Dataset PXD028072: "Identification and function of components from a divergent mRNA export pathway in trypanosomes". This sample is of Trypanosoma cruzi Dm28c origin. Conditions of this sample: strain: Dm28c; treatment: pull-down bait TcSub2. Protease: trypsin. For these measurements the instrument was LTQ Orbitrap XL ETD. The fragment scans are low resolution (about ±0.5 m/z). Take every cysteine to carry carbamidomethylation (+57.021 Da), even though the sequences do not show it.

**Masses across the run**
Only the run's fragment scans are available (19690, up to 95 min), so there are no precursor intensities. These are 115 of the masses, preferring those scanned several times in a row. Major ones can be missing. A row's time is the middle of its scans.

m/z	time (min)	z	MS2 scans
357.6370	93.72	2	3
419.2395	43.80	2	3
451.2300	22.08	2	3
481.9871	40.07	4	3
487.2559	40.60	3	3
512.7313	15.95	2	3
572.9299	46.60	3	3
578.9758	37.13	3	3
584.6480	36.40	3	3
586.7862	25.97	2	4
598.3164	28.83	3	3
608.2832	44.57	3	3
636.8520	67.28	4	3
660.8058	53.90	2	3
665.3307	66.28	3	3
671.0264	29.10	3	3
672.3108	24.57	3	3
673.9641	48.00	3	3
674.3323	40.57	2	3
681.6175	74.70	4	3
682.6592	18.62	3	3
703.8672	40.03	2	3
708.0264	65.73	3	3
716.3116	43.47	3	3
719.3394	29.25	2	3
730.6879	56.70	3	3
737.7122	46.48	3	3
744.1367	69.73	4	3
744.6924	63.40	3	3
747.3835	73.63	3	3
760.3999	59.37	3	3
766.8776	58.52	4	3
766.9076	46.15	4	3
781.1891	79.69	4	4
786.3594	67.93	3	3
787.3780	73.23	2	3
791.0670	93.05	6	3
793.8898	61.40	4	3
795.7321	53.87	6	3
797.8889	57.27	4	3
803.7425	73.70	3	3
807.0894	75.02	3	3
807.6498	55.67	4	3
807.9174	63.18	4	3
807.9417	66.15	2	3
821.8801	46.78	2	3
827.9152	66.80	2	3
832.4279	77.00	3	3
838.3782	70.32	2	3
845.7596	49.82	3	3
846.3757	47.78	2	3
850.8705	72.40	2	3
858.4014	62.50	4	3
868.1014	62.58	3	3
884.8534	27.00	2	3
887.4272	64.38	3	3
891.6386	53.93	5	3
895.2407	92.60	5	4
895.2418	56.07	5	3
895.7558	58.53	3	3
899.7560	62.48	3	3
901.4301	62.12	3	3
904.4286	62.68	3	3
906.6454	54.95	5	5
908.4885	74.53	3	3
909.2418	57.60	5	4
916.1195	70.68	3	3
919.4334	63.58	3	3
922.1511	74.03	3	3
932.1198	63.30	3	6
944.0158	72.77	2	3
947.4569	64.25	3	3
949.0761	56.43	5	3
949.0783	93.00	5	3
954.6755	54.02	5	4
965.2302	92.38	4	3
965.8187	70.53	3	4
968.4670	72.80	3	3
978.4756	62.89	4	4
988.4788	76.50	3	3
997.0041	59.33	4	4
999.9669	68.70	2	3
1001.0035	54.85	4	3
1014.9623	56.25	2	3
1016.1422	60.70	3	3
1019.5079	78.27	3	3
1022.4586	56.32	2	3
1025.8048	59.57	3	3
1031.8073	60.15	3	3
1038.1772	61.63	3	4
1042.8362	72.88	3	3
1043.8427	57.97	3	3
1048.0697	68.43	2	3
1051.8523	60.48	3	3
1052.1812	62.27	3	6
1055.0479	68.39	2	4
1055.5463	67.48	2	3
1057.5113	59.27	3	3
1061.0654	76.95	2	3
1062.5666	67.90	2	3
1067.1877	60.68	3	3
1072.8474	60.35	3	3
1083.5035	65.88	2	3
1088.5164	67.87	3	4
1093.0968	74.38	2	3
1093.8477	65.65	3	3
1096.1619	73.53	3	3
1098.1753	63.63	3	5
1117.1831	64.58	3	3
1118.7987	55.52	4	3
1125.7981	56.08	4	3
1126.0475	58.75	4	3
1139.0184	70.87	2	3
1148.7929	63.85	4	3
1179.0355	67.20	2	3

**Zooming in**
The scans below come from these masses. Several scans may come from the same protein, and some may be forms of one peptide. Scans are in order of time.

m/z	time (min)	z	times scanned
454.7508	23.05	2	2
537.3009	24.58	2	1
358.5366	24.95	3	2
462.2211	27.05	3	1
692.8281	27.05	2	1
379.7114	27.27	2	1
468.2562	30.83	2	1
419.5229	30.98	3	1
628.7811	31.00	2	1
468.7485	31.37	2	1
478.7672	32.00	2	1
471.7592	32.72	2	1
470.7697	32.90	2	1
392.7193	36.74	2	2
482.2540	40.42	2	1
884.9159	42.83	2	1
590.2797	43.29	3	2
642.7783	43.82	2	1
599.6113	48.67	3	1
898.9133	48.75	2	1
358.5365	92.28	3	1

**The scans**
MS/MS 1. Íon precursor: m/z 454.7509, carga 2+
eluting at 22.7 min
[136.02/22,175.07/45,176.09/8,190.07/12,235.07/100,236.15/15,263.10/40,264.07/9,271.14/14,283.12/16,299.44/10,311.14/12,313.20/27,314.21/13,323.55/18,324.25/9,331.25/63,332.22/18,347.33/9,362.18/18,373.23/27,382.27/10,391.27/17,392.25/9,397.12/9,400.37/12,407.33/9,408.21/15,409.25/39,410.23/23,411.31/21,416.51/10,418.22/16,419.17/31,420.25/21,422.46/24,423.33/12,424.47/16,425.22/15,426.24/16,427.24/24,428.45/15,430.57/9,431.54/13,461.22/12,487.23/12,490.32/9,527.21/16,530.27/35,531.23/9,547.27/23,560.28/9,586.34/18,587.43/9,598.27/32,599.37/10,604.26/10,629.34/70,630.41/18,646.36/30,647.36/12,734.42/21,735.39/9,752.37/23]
Identified fragments:
175.07	y1
331.25	y2
547.27	y4
646.36	y5
373.23	y6^2
263.10	b2
362.18	b3
734.42	b6
313.20	y2-H2O
530.27	y4-NH3
629.34	y5-NH3
560.28	b5-H2O
235.07	a2
531.23	y4-NH3 isotope
630.41	y5-NH3 isotope
647.36	y5 isotope
735.39	b6 isotope
Putative IDs:
* YVVSERR, favoured, 70%
From: Chromatin target of PRMT1 protein C-terminal domain-containing protein (C3747_113g95, A0A2V2WIQ6), if the peptide is right

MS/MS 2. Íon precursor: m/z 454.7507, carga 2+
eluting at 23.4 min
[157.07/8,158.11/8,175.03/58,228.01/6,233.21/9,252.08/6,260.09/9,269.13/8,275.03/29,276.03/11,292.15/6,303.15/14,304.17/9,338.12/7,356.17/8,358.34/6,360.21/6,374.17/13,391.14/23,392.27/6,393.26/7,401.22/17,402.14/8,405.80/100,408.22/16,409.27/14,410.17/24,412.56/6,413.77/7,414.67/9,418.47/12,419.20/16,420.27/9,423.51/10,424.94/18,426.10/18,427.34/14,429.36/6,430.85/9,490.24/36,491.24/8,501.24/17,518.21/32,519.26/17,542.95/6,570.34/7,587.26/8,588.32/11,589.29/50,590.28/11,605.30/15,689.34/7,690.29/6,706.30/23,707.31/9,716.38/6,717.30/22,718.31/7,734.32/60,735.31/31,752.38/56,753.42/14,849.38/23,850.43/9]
Identified fragments:
175.03	y1
391.14	y3
490.24	y4
589.29	y5
752.38	y6
419.20	b3
518.21	b4
605.30	b5
734.32	b6
157.07	y1-H2O
374.17	y3-NH3
303.15	b2-NH3
401.22	b3-H2O
501.24	b4-NH3
587.26	b5-H2O
588.32	b5-NH3
716.38	b6-H2O
717.30	b6-NH3
292.15	a2
392.27	y3 isotope
491.24	y4 isotope
590.28	y5 isotope
718.31	b6-NH3 isotope
735.31	b6 isotope
753.42	y6 isotope
Putative IDs:
* RYVVSER, secure, 99%
From: Chromatin target of PRMT1 protein C-terminal domain-containing protein (C3747_113g95, A0A2V2WIQ6)

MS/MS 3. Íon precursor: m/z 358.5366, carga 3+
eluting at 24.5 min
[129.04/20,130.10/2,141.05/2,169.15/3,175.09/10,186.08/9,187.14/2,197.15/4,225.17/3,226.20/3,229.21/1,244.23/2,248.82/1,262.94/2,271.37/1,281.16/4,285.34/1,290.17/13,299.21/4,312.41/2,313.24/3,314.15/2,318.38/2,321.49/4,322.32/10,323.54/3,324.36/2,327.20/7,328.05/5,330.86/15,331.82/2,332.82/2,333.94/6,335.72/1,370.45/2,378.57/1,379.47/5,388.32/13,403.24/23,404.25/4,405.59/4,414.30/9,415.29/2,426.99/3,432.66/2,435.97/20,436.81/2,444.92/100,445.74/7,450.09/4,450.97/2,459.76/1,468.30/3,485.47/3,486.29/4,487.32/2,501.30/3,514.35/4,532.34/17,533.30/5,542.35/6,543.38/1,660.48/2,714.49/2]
Identified fragments:
175.09	y1
290.17	y2
403.24	y3
532.34	y4
330.86	y5^2
388.32	y6^2
444.92	y7^2
186.08	b2
299.21	b3
414.30	b4
542.35	b5
435.97	y7-H2O^2
169.15	b2-NH3
404.25	y3 isotope
415.29	b4 isotope
533.30	y4 isotope
543.38	b5 isotope
Putative IDs:
* GKLDKELDR, secure, 99%
From: Chromatin target of PRMT1 protein C-terminal domain-containing protein (C3747_113g95, A0A2V2WIQ6)

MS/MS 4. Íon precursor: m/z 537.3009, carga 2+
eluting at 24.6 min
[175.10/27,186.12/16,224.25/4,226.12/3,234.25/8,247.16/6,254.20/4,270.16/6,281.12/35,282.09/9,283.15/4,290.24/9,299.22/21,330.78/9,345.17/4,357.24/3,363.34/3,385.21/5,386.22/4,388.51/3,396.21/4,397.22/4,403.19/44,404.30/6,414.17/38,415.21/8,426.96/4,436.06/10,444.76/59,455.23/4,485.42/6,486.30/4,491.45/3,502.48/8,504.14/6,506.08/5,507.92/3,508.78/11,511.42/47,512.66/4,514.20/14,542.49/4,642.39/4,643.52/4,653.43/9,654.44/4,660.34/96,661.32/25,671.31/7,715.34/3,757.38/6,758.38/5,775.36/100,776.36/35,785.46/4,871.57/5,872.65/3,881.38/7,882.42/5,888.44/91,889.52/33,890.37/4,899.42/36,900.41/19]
Same neutral mass as scan 3, in a different charge state and at about the same time. The peaks in common include that scan's b2, b3, b4, y1, y2, y3, y5^2 and y7^2.
Identified fragments:
175.10	y1
290.24	y2
403.19	y3
660.34	y5
330.78	y5^2
775.36	y6
888.44	y7
444.76	y7^2
508.78	y8^2
186.12	b2
299.22	b3
414.17	b4
671.31	b6
899.42	b8
385.21	y3-H2O
514.20	y4-H2O
642.39	y5-H2O
757.38	y6-H2O
281.12	b3-H2O
396.21	b4-H2O
397.22	b4-NH3
653.43	b6-H2O
881.38	b8-H2O
404.30	y3 isotope
415.21	b4 isotope
661.32	y5 isotope
776.36	y6 isotope
889.52	y7 isotope
900.41	b8 isotope
Putative IDs:
* GKLDKELDR, secure, 99%
From: Chromatin target of PRMT1 protein C-terminal domain-containing protein (C3747_113g95, A0A2V2WIQ6)

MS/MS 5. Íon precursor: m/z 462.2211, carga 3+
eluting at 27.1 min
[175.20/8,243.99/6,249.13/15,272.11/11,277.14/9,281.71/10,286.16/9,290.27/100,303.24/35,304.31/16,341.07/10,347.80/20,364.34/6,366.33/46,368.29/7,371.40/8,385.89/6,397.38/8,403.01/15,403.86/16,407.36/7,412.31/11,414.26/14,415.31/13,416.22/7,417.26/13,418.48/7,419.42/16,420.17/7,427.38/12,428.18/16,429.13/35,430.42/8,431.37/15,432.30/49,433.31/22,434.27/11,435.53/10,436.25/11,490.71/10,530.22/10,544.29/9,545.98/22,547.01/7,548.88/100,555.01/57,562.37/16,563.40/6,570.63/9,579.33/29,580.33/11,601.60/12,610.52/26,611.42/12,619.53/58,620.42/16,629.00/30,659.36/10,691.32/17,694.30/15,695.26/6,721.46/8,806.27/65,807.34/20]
Identified fragments:
303.24	y2
432.30	y3
579.33	y4
290.27	y4^2
694.30	y5
347.80	y5^2
412.31	y6^2
555.01	y8^2
619.53	y9^2
277.14	b2
281.71	b4^2
691.32	b5
806.27	b6
414.26	y3-H2O
544.29	b4-H2O
249.13	a2
562.37	b4 or y4-NH3
580.33	y4 isotope
695.26	y5 isotope
807.34	b6 isotope
Putative IDs:
* FEREEDFERK, secure, 99%
From: Chromatin target of PRMT1 protein C-terminal domain-containing protein (C3747_113g95, A0A2V2WIQ6)

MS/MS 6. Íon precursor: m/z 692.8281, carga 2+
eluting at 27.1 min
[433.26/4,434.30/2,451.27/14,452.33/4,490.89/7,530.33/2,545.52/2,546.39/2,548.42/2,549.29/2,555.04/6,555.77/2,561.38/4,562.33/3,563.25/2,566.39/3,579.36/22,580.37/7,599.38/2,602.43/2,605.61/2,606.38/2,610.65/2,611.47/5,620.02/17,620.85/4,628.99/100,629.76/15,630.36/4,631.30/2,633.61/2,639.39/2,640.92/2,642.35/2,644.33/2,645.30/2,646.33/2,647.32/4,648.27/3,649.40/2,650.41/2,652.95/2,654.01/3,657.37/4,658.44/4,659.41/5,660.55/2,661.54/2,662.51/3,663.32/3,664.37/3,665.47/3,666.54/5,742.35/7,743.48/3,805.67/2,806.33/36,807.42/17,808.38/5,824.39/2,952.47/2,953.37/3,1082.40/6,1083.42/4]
Identified fragments:
579.36	y4
433.26	b3
806.33	b6
953.37	b7
1082.40	b8
561.38	y4-H2O
580.37	y4 isotope
807.42	b6 isotope
1083.42	b8 isotope
Putative IDs:
* FEREEDFERK, secure, 99%
From: Chromatin target of PRMT1 protein C-terminal domain-containing protein (C3747_113g95, A0A2V2WIQ6)

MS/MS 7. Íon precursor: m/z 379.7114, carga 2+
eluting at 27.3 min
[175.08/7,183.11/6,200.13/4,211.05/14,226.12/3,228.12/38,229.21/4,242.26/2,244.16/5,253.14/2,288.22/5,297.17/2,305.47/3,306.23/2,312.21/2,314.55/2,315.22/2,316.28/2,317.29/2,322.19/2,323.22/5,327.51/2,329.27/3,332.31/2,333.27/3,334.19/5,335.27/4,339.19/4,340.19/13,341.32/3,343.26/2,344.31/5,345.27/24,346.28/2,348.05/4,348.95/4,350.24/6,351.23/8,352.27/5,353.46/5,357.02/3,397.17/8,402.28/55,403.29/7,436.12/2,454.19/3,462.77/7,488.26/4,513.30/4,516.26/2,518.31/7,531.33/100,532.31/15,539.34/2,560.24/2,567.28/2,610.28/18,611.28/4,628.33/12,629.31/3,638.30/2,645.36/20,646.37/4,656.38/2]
Identified fragments:
175.08	y1
288.22	y2
345.27	y3
402.28	y4
531.33	y5
645.36	y6
228.12	b2
513.30	y5-H2O
628.33	y6-NH3
211.05	b2-NH3
339.19	b3-H2O
340.19	b3-NH3
397.17	b4-NH3
454.19	b5-NH3
200.13	a2
329.27	a3
403.29	y4 isotope
532.31	y5 isotope
629.31	y6-NH3 isotope
646.37	y6 isotope
Putative IDs:
* LNEGGLR, probable, 95%
From: Chromatin target of PRMT1 protein C-terminal domain-containing protein (C3747_113g95, A0A2V2WIQ6)

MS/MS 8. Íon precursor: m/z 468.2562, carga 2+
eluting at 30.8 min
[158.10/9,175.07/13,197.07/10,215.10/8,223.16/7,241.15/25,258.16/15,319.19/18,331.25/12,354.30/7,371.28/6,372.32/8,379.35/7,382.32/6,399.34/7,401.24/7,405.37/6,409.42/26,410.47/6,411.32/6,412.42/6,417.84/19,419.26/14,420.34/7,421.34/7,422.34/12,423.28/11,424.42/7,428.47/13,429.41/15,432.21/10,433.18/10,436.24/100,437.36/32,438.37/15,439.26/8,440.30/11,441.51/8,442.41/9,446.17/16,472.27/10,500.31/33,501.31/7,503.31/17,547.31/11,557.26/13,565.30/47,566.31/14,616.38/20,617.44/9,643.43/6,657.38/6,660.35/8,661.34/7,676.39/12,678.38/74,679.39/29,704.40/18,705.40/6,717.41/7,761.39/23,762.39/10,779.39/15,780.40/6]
Identified fragments:
175.07	y1
379.35	y3
436.24	y4
565.30	y5
678.38	y6
417.84	y7^2
258.16	b2
371.28	b3
500.31	b4
557.26	b5
704.40	b6
761.39	b7
158.10	y1-NH3
215.10	y2-NH3
419.26	y4-NH3
547.31	y5-H2O
660.35	y6-H2O
241.15	b2-NH3
354.30	b3-NH3
472.27	a4
676.39	a6
437.36	y4 isotope
501.31	b4 isotope
566.31	y5 isotope
679.39	y6 isotope
705.40	b6 isotope
762.39	b7 isotope
Putative IDs:
* TRLEGFGR, secure, 99%
From: Chromatin target of PRMT1 protein C-terminal domain-containing protein (C3747_113g95, A0A2V2WIQ6)

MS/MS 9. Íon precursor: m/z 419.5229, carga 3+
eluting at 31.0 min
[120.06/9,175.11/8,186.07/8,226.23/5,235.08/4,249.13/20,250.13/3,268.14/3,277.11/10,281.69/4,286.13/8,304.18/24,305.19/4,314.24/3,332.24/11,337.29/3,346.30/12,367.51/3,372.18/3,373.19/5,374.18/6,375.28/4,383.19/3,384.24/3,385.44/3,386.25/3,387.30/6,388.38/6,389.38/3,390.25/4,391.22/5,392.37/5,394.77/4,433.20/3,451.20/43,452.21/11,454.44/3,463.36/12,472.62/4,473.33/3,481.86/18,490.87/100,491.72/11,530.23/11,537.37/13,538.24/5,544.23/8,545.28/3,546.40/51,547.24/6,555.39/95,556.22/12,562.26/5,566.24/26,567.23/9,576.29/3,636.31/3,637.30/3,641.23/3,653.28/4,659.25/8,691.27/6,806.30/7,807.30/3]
Compared with scan 5, the neutral mass is about 128.09 Da lighter. Shared peaks include that scan's b2, b4^2, b5 and b6. Shifted by that mass, divided by the ion's charge: scan 5's y2 to 175.11 (y1 here), y3 to 304.18 (y2 here), y4 to 451.20 (y3 here), y5 to 566.24 (y4 here), y8^2 to 490.87 (y7^2 here).
Identified fragments:
175.11	y1
304.18	y2
451.20	y3
566.24	y4
490.87	y7^2
555.39	y8^2
277.11	b2
562.26	b4
281.69	b4^2
691.27	b5
346.30	b5^2
806.30	b6
286.13	y2-H2O
481.86	y7-H2O^2
546.40	y8-H2O^2
544.23	b4-H2O
249.13	a2
120.06	imm(F)
452.21	y3 isotope
545.28	b4-H2O isotope
567.23	y4 isotope
Putative IDs:
* FEREEDFER, secure, 99%
From: Chromatin target of PRMT1 protein C-terminal domain-containing protein (C3747_113g95, A0A2V2WIQ6)

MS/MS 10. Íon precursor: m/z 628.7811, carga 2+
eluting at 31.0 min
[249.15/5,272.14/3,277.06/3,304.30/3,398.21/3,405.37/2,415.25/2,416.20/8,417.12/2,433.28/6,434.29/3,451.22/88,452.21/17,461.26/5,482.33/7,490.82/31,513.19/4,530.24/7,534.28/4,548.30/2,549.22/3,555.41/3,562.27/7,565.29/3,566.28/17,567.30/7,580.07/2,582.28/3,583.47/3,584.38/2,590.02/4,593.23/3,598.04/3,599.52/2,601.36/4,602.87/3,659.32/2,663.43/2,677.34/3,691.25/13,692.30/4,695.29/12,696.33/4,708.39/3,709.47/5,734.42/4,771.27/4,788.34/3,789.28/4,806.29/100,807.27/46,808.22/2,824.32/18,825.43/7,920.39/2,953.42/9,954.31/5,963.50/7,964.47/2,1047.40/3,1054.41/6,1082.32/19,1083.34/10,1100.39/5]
The same neutral mass as scan 9, in a different charge state and at about the same time. The peaks in common include scan 9's b2, b4, b5, b6, y2, y3, y4 and y7^2.
Identified fragments:
304.30	y2
451.22	y3
566.28	y4
695.29	y5
824.32	y6
490.82	y7^2
277.06	b2
562.27	b4
691.25	b5
806.29	b6
953.42	b7
1082.32	b8
548.30	y4-H2O
549.22	y4-NH3
677.34	y5-H2O
963.50	y7-NH3
415.25	b3-H2O
416.20	b3-NH3
788.34	b6-H2O
789.28	b6-NH3
249.15	a2
534.28	a4
1054.41	a8
417.12	b3-NH3 isotope
452.21	y3 isotope
567.30	y4 isotope
692.30	b5 isotope
696.33	y5 isotope
807.27	b6 isotope
825.43	y6 isotope
954.31	b7 isotope
964.47	y7-NH3 isotope
1083.34	b8 isotope
Putative IDs:
* FEREEDFER, secure, 99%
From: Chromatin target of PRMT1 protein C-terminal domain-containing protein (C3747_113g95, A0A2V2WIQ6)

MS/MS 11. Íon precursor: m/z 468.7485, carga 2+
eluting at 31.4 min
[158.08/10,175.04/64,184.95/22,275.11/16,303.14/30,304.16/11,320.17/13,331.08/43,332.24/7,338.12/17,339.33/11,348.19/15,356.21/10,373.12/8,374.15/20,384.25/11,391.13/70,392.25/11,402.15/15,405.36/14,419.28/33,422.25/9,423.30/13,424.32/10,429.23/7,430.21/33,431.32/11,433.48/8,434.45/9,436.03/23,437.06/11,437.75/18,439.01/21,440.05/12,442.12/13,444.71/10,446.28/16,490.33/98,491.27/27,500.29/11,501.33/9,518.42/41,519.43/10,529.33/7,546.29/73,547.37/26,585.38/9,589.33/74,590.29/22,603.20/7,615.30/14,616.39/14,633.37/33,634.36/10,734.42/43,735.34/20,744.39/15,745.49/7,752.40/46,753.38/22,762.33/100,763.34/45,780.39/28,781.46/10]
Against scan 2, the neutral mass is about 28.00 Da heavier. The peaks in common include that scan's y1, y3, y4, y5 and y6. Shifted by that mass: that scan's b4 to 546.29, b5 to 633.37, b6 to 762.33.
Identified fragments:
175.04	y1
304.16	y2
391.13	y3
490.33	y4
589.33	y5
752.40	y6
184.95	b1
348.19	b2
546.29	b4
633.37	b5
762.33	b6
158.08	y1-NH3
373.12	y3-H2O
374.15	y3-NH3
331.08	b2-NH3
429.23	b3-H2O
430.21	b3-NH3
529.33	b4-NH3
615.30	b5-H2O
744.39	b6-H2O
320.17	a2
419.28	a3
392.25	y3 isotope
431.32	b3-NH3 isotope
491.27	y4 isotope
547.37	b4 isotope
590.29	y5 isotope
634.36	b5 isotope
745.49	b6-H2O isotope
753.38	y6 isotope
763.34	b6 isotope
Putative IDs:
* [Formyl]-RYVVSER, probable, 90%
From: Chromatin target of PRMT1 protein C-terminal domain-containing protein (C3747_113g95, A0A2V2WIQ6)

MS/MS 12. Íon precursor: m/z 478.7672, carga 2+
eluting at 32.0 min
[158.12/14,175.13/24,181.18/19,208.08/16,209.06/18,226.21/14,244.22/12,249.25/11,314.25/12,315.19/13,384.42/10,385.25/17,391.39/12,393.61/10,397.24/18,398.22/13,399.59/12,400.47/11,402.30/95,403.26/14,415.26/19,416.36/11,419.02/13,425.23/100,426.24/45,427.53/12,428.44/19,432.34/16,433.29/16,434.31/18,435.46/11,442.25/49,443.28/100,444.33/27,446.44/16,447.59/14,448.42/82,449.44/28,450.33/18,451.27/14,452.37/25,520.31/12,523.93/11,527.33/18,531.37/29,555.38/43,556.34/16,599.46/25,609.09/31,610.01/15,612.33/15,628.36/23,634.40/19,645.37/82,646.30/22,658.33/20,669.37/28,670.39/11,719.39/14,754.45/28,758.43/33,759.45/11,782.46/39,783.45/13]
Against scan 7, this peptide measures about 198.11 Da heavier. The peaks in common include that scan's y1, y4, y5 and y6.
Identified fragments:
175.13	y1
402.30	y4
531.37	y5
645.37	y6
758.43	y7
555.38	b4
612.33	b5
669.37	b6
782.46	b7
158.12	y1-NH3
385.25	y4-NH3
628.36	y6-NH3
403.26	y4 isotope
556.34	b4 isotope
646.30	y6 isotope
670.39	b6 isotope
759.45	y7 isotope
783.45	b7 isotope
Putative IDs:
* [Acetyl]-RLNEGGLR, probable, 85%
From: Chromatin target of PRMT1 protein C-terminal domain-containing protein (C3747_113g95, A0A2V2WIQ6)

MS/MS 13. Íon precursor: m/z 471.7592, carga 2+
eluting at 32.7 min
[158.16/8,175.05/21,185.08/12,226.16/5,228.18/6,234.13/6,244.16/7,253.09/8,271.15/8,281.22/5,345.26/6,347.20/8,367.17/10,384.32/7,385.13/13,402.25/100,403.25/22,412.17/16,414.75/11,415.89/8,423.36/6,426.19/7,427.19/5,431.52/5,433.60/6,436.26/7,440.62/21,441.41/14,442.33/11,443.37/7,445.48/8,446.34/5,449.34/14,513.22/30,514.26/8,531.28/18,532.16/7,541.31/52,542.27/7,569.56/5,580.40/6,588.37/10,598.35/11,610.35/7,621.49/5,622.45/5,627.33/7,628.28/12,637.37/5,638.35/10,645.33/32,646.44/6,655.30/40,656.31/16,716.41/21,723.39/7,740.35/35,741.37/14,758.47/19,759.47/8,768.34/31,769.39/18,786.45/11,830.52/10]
Relative to scan 12, the neutral mass is about 14.02 Da lighter. Recurring here: scan 12's y1, y4, y5, y6 and y7. Moved by the same mass: that scan's b4 to 541.31, b5 to 598.35, b6 to 655.30, b7 to 768.34.
Identified fragments:
175.05	y1
345.26	y3
402.25	y4
531.28	y5
645.33	y6
758.47	y7
185.08	b1
412.17	b3
541.31	b4
598.35	b5
655.30	b6
768.34	b7
158.16	y1-NH3
628.28	y6-NH3
281.22	b2-NH3
637.37	b6-H2O
638.35	b6-NH3
740.35	a7 or y7-H2O
403.25	y4 isotope
532.16	y5 isotope
542.27	b4 isotope
646.44	y6 isotope
656.31	b6 isotope
759.47	y7 isotope
769.39	b7 isotope
Putative IDs:
* [Formyl]-RLNEGGLR, probable, 90%
From: Chromatin target of PRMT1 protein C-terminal domain-containing protein (C3747_113g95, A0A2V2WIQ6)

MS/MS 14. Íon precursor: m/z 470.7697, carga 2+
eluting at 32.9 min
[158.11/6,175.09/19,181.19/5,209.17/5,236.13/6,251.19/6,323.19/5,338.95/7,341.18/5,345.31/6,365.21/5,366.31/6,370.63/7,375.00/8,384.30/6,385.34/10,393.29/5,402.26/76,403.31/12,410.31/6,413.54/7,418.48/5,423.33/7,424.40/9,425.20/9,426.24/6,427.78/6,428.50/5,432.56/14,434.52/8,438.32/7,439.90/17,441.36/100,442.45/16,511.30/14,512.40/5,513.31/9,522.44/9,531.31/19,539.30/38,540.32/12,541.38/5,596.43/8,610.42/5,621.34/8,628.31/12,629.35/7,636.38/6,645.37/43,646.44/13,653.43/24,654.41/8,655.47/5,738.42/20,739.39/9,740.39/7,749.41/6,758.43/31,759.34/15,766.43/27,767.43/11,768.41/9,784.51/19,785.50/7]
Relative to scan 13, the neutral mass is about 1.98 Da lighter. Shared peaks include scan 13's y1, y3, y4, y5, y6 and y7.
Identified fragments:
175.09	y1
345.31	y3
402.26	y4
531.31	y5
645.37	y6
323.19	y6^2
758.43	y7
410.31	b3
539.30	b4
596.43	b5
653.43	b6
766.43	b7
158.11	y1-NH3
513.31	y5-H2O
628.31	y6-NH3
393.29	b3-NH3
636.38	b6-NH3
749.41	b7-NH3
511.30	a4
738.42	a7
403.31	y4 isotope
540.32	b4 isotope
646.44	y6 isotope
654.41	b6 isotope
759.34	y7 isotope
767.43	b7 isotope
Putative IDs:
* [Delta:H(2)C(2)]-RLNEGGLR, probable, 90%
From: Chromatin target of PRMT1 protein C-terminal domain-containing protein (C3747_113g95, A0A2V2WIQ6)

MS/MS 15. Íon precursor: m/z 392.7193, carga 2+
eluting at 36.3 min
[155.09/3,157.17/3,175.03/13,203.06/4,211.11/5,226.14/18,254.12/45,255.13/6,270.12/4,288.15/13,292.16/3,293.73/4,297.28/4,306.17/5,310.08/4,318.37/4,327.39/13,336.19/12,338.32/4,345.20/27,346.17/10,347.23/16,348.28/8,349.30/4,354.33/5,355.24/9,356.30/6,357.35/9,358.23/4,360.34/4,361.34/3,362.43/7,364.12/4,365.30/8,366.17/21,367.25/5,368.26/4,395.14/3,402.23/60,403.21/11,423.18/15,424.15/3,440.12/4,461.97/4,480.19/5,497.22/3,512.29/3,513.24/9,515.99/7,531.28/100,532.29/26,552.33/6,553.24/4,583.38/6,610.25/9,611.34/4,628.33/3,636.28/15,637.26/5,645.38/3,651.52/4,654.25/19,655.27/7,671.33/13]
Relative to scan 7, the neutral mass is about 26.02 Da heavier. The peaks in common include that scan's y1, y2, y3, y4, y5 and y6. Shifted by that mass: that scan's b2 to 254.12.
Identified fragments:
175.03	y1
288.15	y2
345.20	y3
402.23	y4
531.28	y5
645.38	y6
254.12	b2
440.12	b4
497.22	b5
610.25	b6
270.12	y2-H2O
513.24	y5-H2O
628.33	y6-NH3
366.17	b3-NH3
423.18	b4-NH3
480.19	b5-NH3
226.14	a2
355.24	a3
367.25	b3-NH3 isotope
403.21	y4 isotope
424.15	b4-NH3 isotope
532.29	y5 isotope
611.34	b6 isotope
Putative IDs:
* [Delta:H(2)C(2)]-LNEGGLR, uncertain, 60%
From: Chromatin target of PRMT1 protein C-terminal domain-containing protein (C3747_113g95, A0A2V2WIQ6), if the peptide is right

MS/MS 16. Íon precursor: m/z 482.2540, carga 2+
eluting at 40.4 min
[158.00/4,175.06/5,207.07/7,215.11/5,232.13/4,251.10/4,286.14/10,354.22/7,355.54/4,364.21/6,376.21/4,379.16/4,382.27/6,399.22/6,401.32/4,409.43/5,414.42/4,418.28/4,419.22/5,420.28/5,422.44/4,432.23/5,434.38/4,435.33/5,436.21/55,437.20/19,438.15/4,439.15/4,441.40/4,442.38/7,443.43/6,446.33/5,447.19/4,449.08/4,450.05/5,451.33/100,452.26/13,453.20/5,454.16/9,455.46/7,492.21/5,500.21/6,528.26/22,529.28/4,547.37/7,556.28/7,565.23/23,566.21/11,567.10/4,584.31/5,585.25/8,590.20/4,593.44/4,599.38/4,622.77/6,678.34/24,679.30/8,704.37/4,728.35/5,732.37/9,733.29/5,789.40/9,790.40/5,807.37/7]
Relative to scan 8, the neutral mass is about 28.00 Da heavier. Shared peaks include that scan's y1, y3, y4, y5 and y6. Moved by the same mass: that scan's b2 to 286.14, b3 to 399.22, b4 to 528.26, b5 to 585.25, b6 to 732.37.
Identified fragments:
175.06	y1
232.13	y2
379.16	y3
436.21	y4
565.23	y5
678.34	y6
286.14	b2
399.22	b3
528.26	b4
585.25	b5
732.37	b6
789.40	b7
215.11	y2-NH3
419.22	y4-NH3
382.27	b3-NH3
704.37	a6
437.20	y4 isotope
529.28	b4 isotope
566.21	y5 isotope
679.30	y6 isotope
733.29	b6 isotope
790.40	b7 isotope
Putative IDs:
* [Formyl]-TRLEGFGR, favoured, 75%
* T[Formyl]RLEGFGR, outside chance, 10%
From: Chromatin target of PRMT1 protein C-terminal domain-containing protein (C3747_113g95, A0A2V2WIQ6)

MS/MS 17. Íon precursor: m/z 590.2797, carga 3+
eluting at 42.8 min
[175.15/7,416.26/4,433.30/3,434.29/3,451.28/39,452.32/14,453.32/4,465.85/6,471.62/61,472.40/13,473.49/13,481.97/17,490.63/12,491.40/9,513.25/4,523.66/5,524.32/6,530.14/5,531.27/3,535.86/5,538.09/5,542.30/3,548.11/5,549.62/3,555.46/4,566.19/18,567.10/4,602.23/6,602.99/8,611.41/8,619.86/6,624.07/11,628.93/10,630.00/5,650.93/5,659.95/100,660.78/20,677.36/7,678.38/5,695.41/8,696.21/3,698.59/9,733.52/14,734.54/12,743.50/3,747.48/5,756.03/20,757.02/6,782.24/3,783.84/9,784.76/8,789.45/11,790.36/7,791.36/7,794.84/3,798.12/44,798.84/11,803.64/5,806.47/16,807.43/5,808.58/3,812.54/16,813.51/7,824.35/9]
Against scan 10, this peptide measures about 512.27 Da heavier. Shared peaks include scan 10's y3, y4, y5, y6 and y7^2. Moved by the same mass: scan 10's b2 to 789.45 (b7 here).
Identified fragments:
175.15	y1
451.28	y3
566.19	y4
695.41	y5
824.35	y6
490.63	y7^2
555.46	y8^2
628.93	y9^2
471.62	y10^3
513.25	b5
789.45	b7
473.49	b8^2
659.95	b11^2
733.52	b12^2
798.12	b13^2
677.36	y5-H2O
806.47	y6-H2O
481.97	y7-H2O^2
452.32	y3 isotope
567.10	y4 isotope
696.21	y5 isotope
790.36	b7 isotope
Putative IDs:
* GALDRFEREEDFER, secure, 99%
From: Chromatin target of PRMT1 protein C-terminal domain-containing protein (C3747_113g95, A0A2V2WIQ6)

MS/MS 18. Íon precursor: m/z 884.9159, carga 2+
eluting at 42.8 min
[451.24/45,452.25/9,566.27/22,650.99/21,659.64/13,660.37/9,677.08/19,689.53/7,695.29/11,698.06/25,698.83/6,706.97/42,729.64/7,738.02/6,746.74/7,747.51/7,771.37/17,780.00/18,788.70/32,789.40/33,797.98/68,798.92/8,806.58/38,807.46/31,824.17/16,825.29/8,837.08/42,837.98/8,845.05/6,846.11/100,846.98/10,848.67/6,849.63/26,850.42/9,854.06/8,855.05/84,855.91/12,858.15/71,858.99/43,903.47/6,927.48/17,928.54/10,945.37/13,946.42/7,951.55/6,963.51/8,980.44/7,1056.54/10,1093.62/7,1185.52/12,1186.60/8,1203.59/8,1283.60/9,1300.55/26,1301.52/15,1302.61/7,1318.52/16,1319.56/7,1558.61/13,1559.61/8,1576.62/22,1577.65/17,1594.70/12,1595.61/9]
The same neutral mass as scan 17, in a different charge state and at about the same time. Shared peaks include that scan's b7, b13^2, y3, y4 and y5.
Identified fragments:
451.24	y3
566.27	y4
695.29	y5
980.44	y7
706.97	y10^2
660.37	b6
789.40	b7
945.37	b8
1203.59	b10
1318.52	b11
1594.70	b13
797.98	b13^2
963.51	y7-NH3
698.06	y10-H2O^2
771.37	b7-H2O
927.48	b8-H2O
1056.54	b9-H2O
1185.52	b10-H2O
1300.55	b11-H2O
1576.62	b13-H2O
452.25	y3 isotope
928.54	b8-H2O isotope
946.42	b8 isotope
1301.52	b11-H2O isotope
1319.56	b11 isotope
1595.61	b13 isotope
Putative IDs:
* GALDRFEREEDFER, secure, 99%
From: Chromatin target of PRMT1 protein C-terminal domain-containing protein (C3747_113g95, A0A2V2WIQ6)

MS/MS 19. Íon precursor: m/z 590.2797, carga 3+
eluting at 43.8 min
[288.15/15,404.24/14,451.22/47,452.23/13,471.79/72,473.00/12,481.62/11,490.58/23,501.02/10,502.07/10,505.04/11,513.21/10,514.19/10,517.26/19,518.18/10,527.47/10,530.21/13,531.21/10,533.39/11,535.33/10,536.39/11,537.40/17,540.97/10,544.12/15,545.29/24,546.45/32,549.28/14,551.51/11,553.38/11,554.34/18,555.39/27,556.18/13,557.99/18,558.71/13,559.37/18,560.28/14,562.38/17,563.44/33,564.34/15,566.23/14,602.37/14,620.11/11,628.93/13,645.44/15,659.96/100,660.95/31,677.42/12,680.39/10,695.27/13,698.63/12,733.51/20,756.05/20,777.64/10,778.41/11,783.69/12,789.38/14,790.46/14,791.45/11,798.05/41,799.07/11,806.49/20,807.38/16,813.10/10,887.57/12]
The same precursor as scan 17. Recurring here: that scan's b12^2, b13^2, y3, y4, y5, y8^2, y9^2 and y10^3.
Identified fragments:
451.22	y3
566.23	y4
695.27	y5
555.39	y8^2
628.93	y9^2
471.79	y10^3
513.21	b5
789.38	b7
602.37	b10^2
659.96	b11^2
733.51	b12^2
798.05	b13^2
546.45	y8-H2O^2
452.23	y3 isotope
Putative IDs:
* GALDRFEREEDFER, secure, 99%
From: Chromatin target of PRMT1 protein C-terminal domain-containing protein (C3747_113g95, A0A2V2WIQ6)

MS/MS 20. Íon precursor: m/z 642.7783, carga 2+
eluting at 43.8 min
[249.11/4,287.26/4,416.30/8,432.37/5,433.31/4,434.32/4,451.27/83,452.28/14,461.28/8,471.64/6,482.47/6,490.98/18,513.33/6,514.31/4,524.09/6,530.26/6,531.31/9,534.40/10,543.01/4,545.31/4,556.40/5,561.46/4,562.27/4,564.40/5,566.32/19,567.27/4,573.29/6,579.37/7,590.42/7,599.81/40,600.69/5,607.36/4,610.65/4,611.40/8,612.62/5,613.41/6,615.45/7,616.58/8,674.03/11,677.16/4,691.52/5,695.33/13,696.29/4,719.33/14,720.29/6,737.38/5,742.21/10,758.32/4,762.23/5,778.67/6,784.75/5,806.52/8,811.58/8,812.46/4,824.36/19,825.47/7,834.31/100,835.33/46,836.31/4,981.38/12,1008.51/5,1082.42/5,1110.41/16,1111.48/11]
Compared with scan 10, this peptide measures about 27.99 Da heavier. Recurring here: scan 10's y3, y4, y5, y6 and y7^2. Shifted by that mass: that scan's b4 to 590.42, b5 to 719.33, b6 to 834.31, b7 to 981.38, b8 to 1110.41.
Identified fragments:
451.27	y3
566.32	y4
695.33	y5
824.36	y6
490.98	y7^2
461.28	b3
590.42	b4
719.33	b5
834.31	b6
981.38	b7
1110.41	b8
573.29	b4-NH3
562.27	a4
1082.42	a8
452.28	y3 isotope
567.27	y4 isotope
696.29	y5 isotope
720.29	b5 isotope
825.47	y6 isotope
835.33	b6 isotope
1111.48	b8 isotope
Putative IDs:
* [Formyl]-FEREEDFER, favoured, 80%
From: Chromatin target of PRMT1 protein C-terminal domain-containing protein (C3747_113g95, A0A2V2WIQ6), if the peptide is right

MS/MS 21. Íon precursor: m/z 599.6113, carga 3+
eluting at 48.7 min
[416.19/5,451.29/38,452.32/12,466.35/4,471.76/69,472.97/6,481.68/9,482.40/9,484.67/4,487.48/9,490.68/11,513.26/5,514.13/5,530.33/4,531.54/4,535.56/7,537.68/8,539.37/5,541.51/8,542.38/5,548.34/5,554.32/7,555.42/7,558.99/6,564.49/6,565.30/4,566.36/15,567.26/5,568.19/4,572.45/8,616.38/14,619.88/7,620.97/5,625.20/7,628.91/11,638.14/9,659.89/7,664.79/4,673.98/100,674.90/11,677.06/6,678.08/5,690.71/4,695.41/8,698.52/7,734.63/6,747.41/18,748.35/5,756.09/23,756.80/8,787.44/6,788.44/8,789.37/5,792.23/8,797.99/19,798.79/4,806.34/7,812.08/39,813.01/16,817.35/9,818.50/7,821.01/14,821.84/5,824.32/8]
Relative to scan 17, the neutral mass is about 27.99 Da heavier. Shared peaks include that scan's y3, y4, y5, y7^2, y9^2 and y10^3. Shifted by that mass, divided by the ion's charge: scan 17's b7 to 817.35, b8^2 to 487.48, b11^2 to 673.98, b12^2 to 747.41, b13^2 to 812.08.
Identified fragments:
451.29	y3
566.36	y4
695.41	y5
490.68	y7^2
628.91	y9^2
471.76	y10^3
821.01	y12^2
817.35	b7
487.48	b8^2
616.38	b10^2
673.98	b11^2
747.41	b12^2
812.08	b13^2
452.32	y3 isotope
567.26	y4 isotope
Putative IDs:
* [Formyl]-GALDRFEREEDFER, probable, 85%
From: Chromatin target of PRMT1 protein C-terminal domain-containing protein (C3747_113g95, A0A2V2WIQ6)

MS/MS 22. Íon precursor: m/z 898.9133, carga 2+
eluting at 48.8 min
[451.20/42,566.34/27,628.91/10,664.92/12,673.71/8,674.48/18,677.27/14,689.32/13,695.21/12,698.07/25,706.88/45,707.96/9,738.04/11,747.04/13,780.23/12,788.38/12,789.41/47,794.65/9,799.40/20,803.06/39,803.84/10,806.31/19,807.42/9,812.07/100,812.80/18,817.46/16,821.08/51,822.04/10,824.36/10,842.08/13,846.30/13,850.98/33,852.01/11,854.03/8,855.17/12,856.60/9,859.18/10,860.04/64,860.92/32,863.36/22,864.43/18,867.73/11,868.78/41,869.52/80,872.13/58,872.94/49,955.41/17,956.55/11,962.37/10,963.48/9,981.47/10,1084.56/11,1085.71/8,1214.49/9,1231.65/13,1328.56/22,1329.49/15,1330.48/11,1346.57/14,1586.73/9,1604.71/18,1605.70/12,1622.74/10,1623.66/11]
Same neutral mass as scan 21, at another charge and at about the same time. Recurring here: scan 21's b7, y3, y4, y5, y9^2 and y12^2.
Identified fragments:
451.20	y3
566.34	y4
695.21	y5
824.36	y6
628.91	y9^2
706.88	y10^2
821.08	y12^2
856.60	y13^2
817.46	b7
1231.65	b10
1346.57	b11
1622.74	b13
677.27	y5-H2O
806.31	y6-H2O
799.40	b7-H2O
955.41	b8-H2O
1084.56	b9-H2O
1328.56	b11-H2O
1604.71	b13-H2O
812.07	b13^2 or y12-H2O^2
807.42	y6-H2O isotope
1085.71	b9-H2O isotope
1329.49	b11-H2O isotope
1623.66	b13 isotope
Putative IDs:
* [Formyl]-GALDRFEREEDFER, probable, 85%
From: Chromatin target of PRMT1 protein C-terminal domain-containing protein (C3747_113g95, A0A2V2WIQ6)

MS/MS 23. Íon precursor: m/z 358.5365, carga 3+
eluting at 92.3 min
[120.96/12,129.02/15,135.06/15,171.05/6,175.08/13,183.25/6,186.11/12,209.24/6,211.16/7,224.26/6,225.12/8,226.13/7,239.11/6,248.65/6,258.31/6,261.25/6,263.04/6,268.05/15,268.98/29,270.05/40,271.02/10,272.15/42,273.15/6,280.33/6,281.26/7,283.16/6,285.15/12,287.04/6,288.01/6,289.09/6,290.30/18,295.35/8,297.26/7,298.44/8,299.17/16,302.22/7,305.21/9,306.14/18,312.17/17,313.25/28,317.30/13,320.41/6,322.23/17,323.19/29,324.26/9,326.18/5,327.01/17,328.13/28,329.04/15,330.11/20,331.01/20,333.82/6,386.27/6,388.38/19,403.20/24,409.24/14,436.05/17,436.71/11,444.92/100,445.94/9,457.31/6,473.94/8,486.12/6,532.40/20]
Same precursor as scan 3, but 68 min later. The peaks in common include scan 3's b2, b3, y1, y3, y6^2 and y7^2.
Identified fragments:
175.08	y1
403.20	y3
388.38	y6^2
444.92	y7^2
186.11	b2
299.17	b3
272.15	b5^2 or y2-H2O
Putative IDs:
* GKLDKELDR, secure, 99%
From: Chromatin target of PRMT1 protein C-terminal domain-containing protein (C3747_113g95, A0A2V2WIQ6)

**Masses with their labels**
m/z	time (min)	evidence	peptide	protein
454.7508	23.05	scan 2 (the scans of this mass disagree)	RYVVSER	Chromatin target of PRMT1 protein C-terminal domain-containing protein (A0A2V2WIQ6)
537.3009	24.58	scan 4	GKLDKELDR	Chromatin target of PRMT1 protein C-terminal domain-containing protein (A0A2V2WIQ6)
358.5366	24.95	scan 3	GKLDKELDR	Chromatin target of PRMT1 protein C-terminal domain-containing protein (A0A2V2WIQ6)
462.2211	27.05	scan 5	FEREEDFERK	Chromatin target of PRMT1 protein C-terminal domain-containing protein (A0A2V2WIQ6)
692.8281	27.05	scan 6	FEREEDFERK	Chromatin target of PRMT1 protein C-terminal domain-containing protein (A0A2V2WIQ6)
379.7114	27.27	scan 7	LNEGGLR	Chromatin target of PRMT1 protein C-terminal domain-containing protein (A0A2V2WIQ6)
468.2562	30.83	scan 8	TRLEGFGR	Chromatin target of PRMT1 protein C-terminal domain-containing protein (A0A2V2WIQ6)
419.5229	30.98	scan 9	FEREEDFER	Chromatin target of PRMT1 protein C-terminal domain-containing protein (A0A2V2WIQ6)
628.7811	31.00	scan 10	FEREEDFER	Chromatin target of PRMT1 protein C-terminal domain-containing protein (A0A2V2WIQ6)
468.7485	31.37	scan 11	[Formyl]-RYVVSER	Chromatin target of PRMT1 protein C-terminal domain-containing protein (A0A2V2WIQ6)
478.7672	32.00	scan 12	[Acetyl]-RLNEGGLR	Chromatin target of PRMT1 protein C-terminal domain-containing protein (A0A2V2WIQ6)
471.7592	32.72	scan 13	[Formyl]-RLNEGGLR	Chromatin target of PRMT1 protein C-terminal domain-containing protein (A0A2V2WIQ6)
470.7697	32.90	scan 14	[Delta:H(2)C(2)]-RLNEGGLR	Chromatin target of PRMT1 protein C-terminal domain-containing protein (A0A2V2WIQ6)
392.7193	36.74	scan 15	[Delta:H(2)C(2)]-LNEGGLR (uncertain)	Chromatin target of PRMT1 protein C-terminal domain-containing protein (A0A2V2WIQ6), if the peptide is right
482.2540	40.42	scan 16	[Formyl]-TRLEGFGR (site uncertain)	Chromatin target of PRMT1 protein C-terminal domain-containing protein (A0A2V2WIQ6)
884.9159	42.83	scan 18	GALDRFEREEDFER	Chromatin target of PRMT1 protein C-terminal domain-containing protein (A0A2V2WIQ6)
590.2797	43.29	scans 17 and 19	GALDRFEREEDFER	Chromatin target of PRMT1 protein C-terminal domain-containing protein (A0A2V2WIQ6)
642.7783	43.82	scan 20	[Formyl]-FEREEDFER (uncertain)	Chromatin target of PRMT1 protein C-terminal domain-containing protein (A0A2V2WIQ6), if the peptide is right
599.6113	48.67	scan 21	[Formyl]-GALDRFEREEDFER	Chromatin target of PRMT1 protein C-terminal domain-containing protein (A0A2V2WIQ6)
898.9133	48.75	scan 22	[Formyl]-GALDRFEREEDFER	Chromatin target of PRMT1 protein C-terminal domain-containing protein (A0A2V2WIQ6)
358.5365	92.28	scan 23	GKLDKELDR	Chromatin target of PRMT1 protein C-terminal domain-containing protein (A0A2V2WIQ6)

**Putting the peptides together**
- Scans 2, 3, 4, 5, 6, 7, 8, 9, 10, 11, 12, 13, 14, 16, 17, 18, 19, 21, 22 and 23: 8 peptides of Chromatin target of PRMT1 protein C-terminal domain-containing protein (C3747_113g95, A0A2V2WIQ6). These scans cover residues 45-51, 53-60, 89-103, 113-120 and 163-171 of its 210 residues. Scans 1, 15 and 20 may belong here too.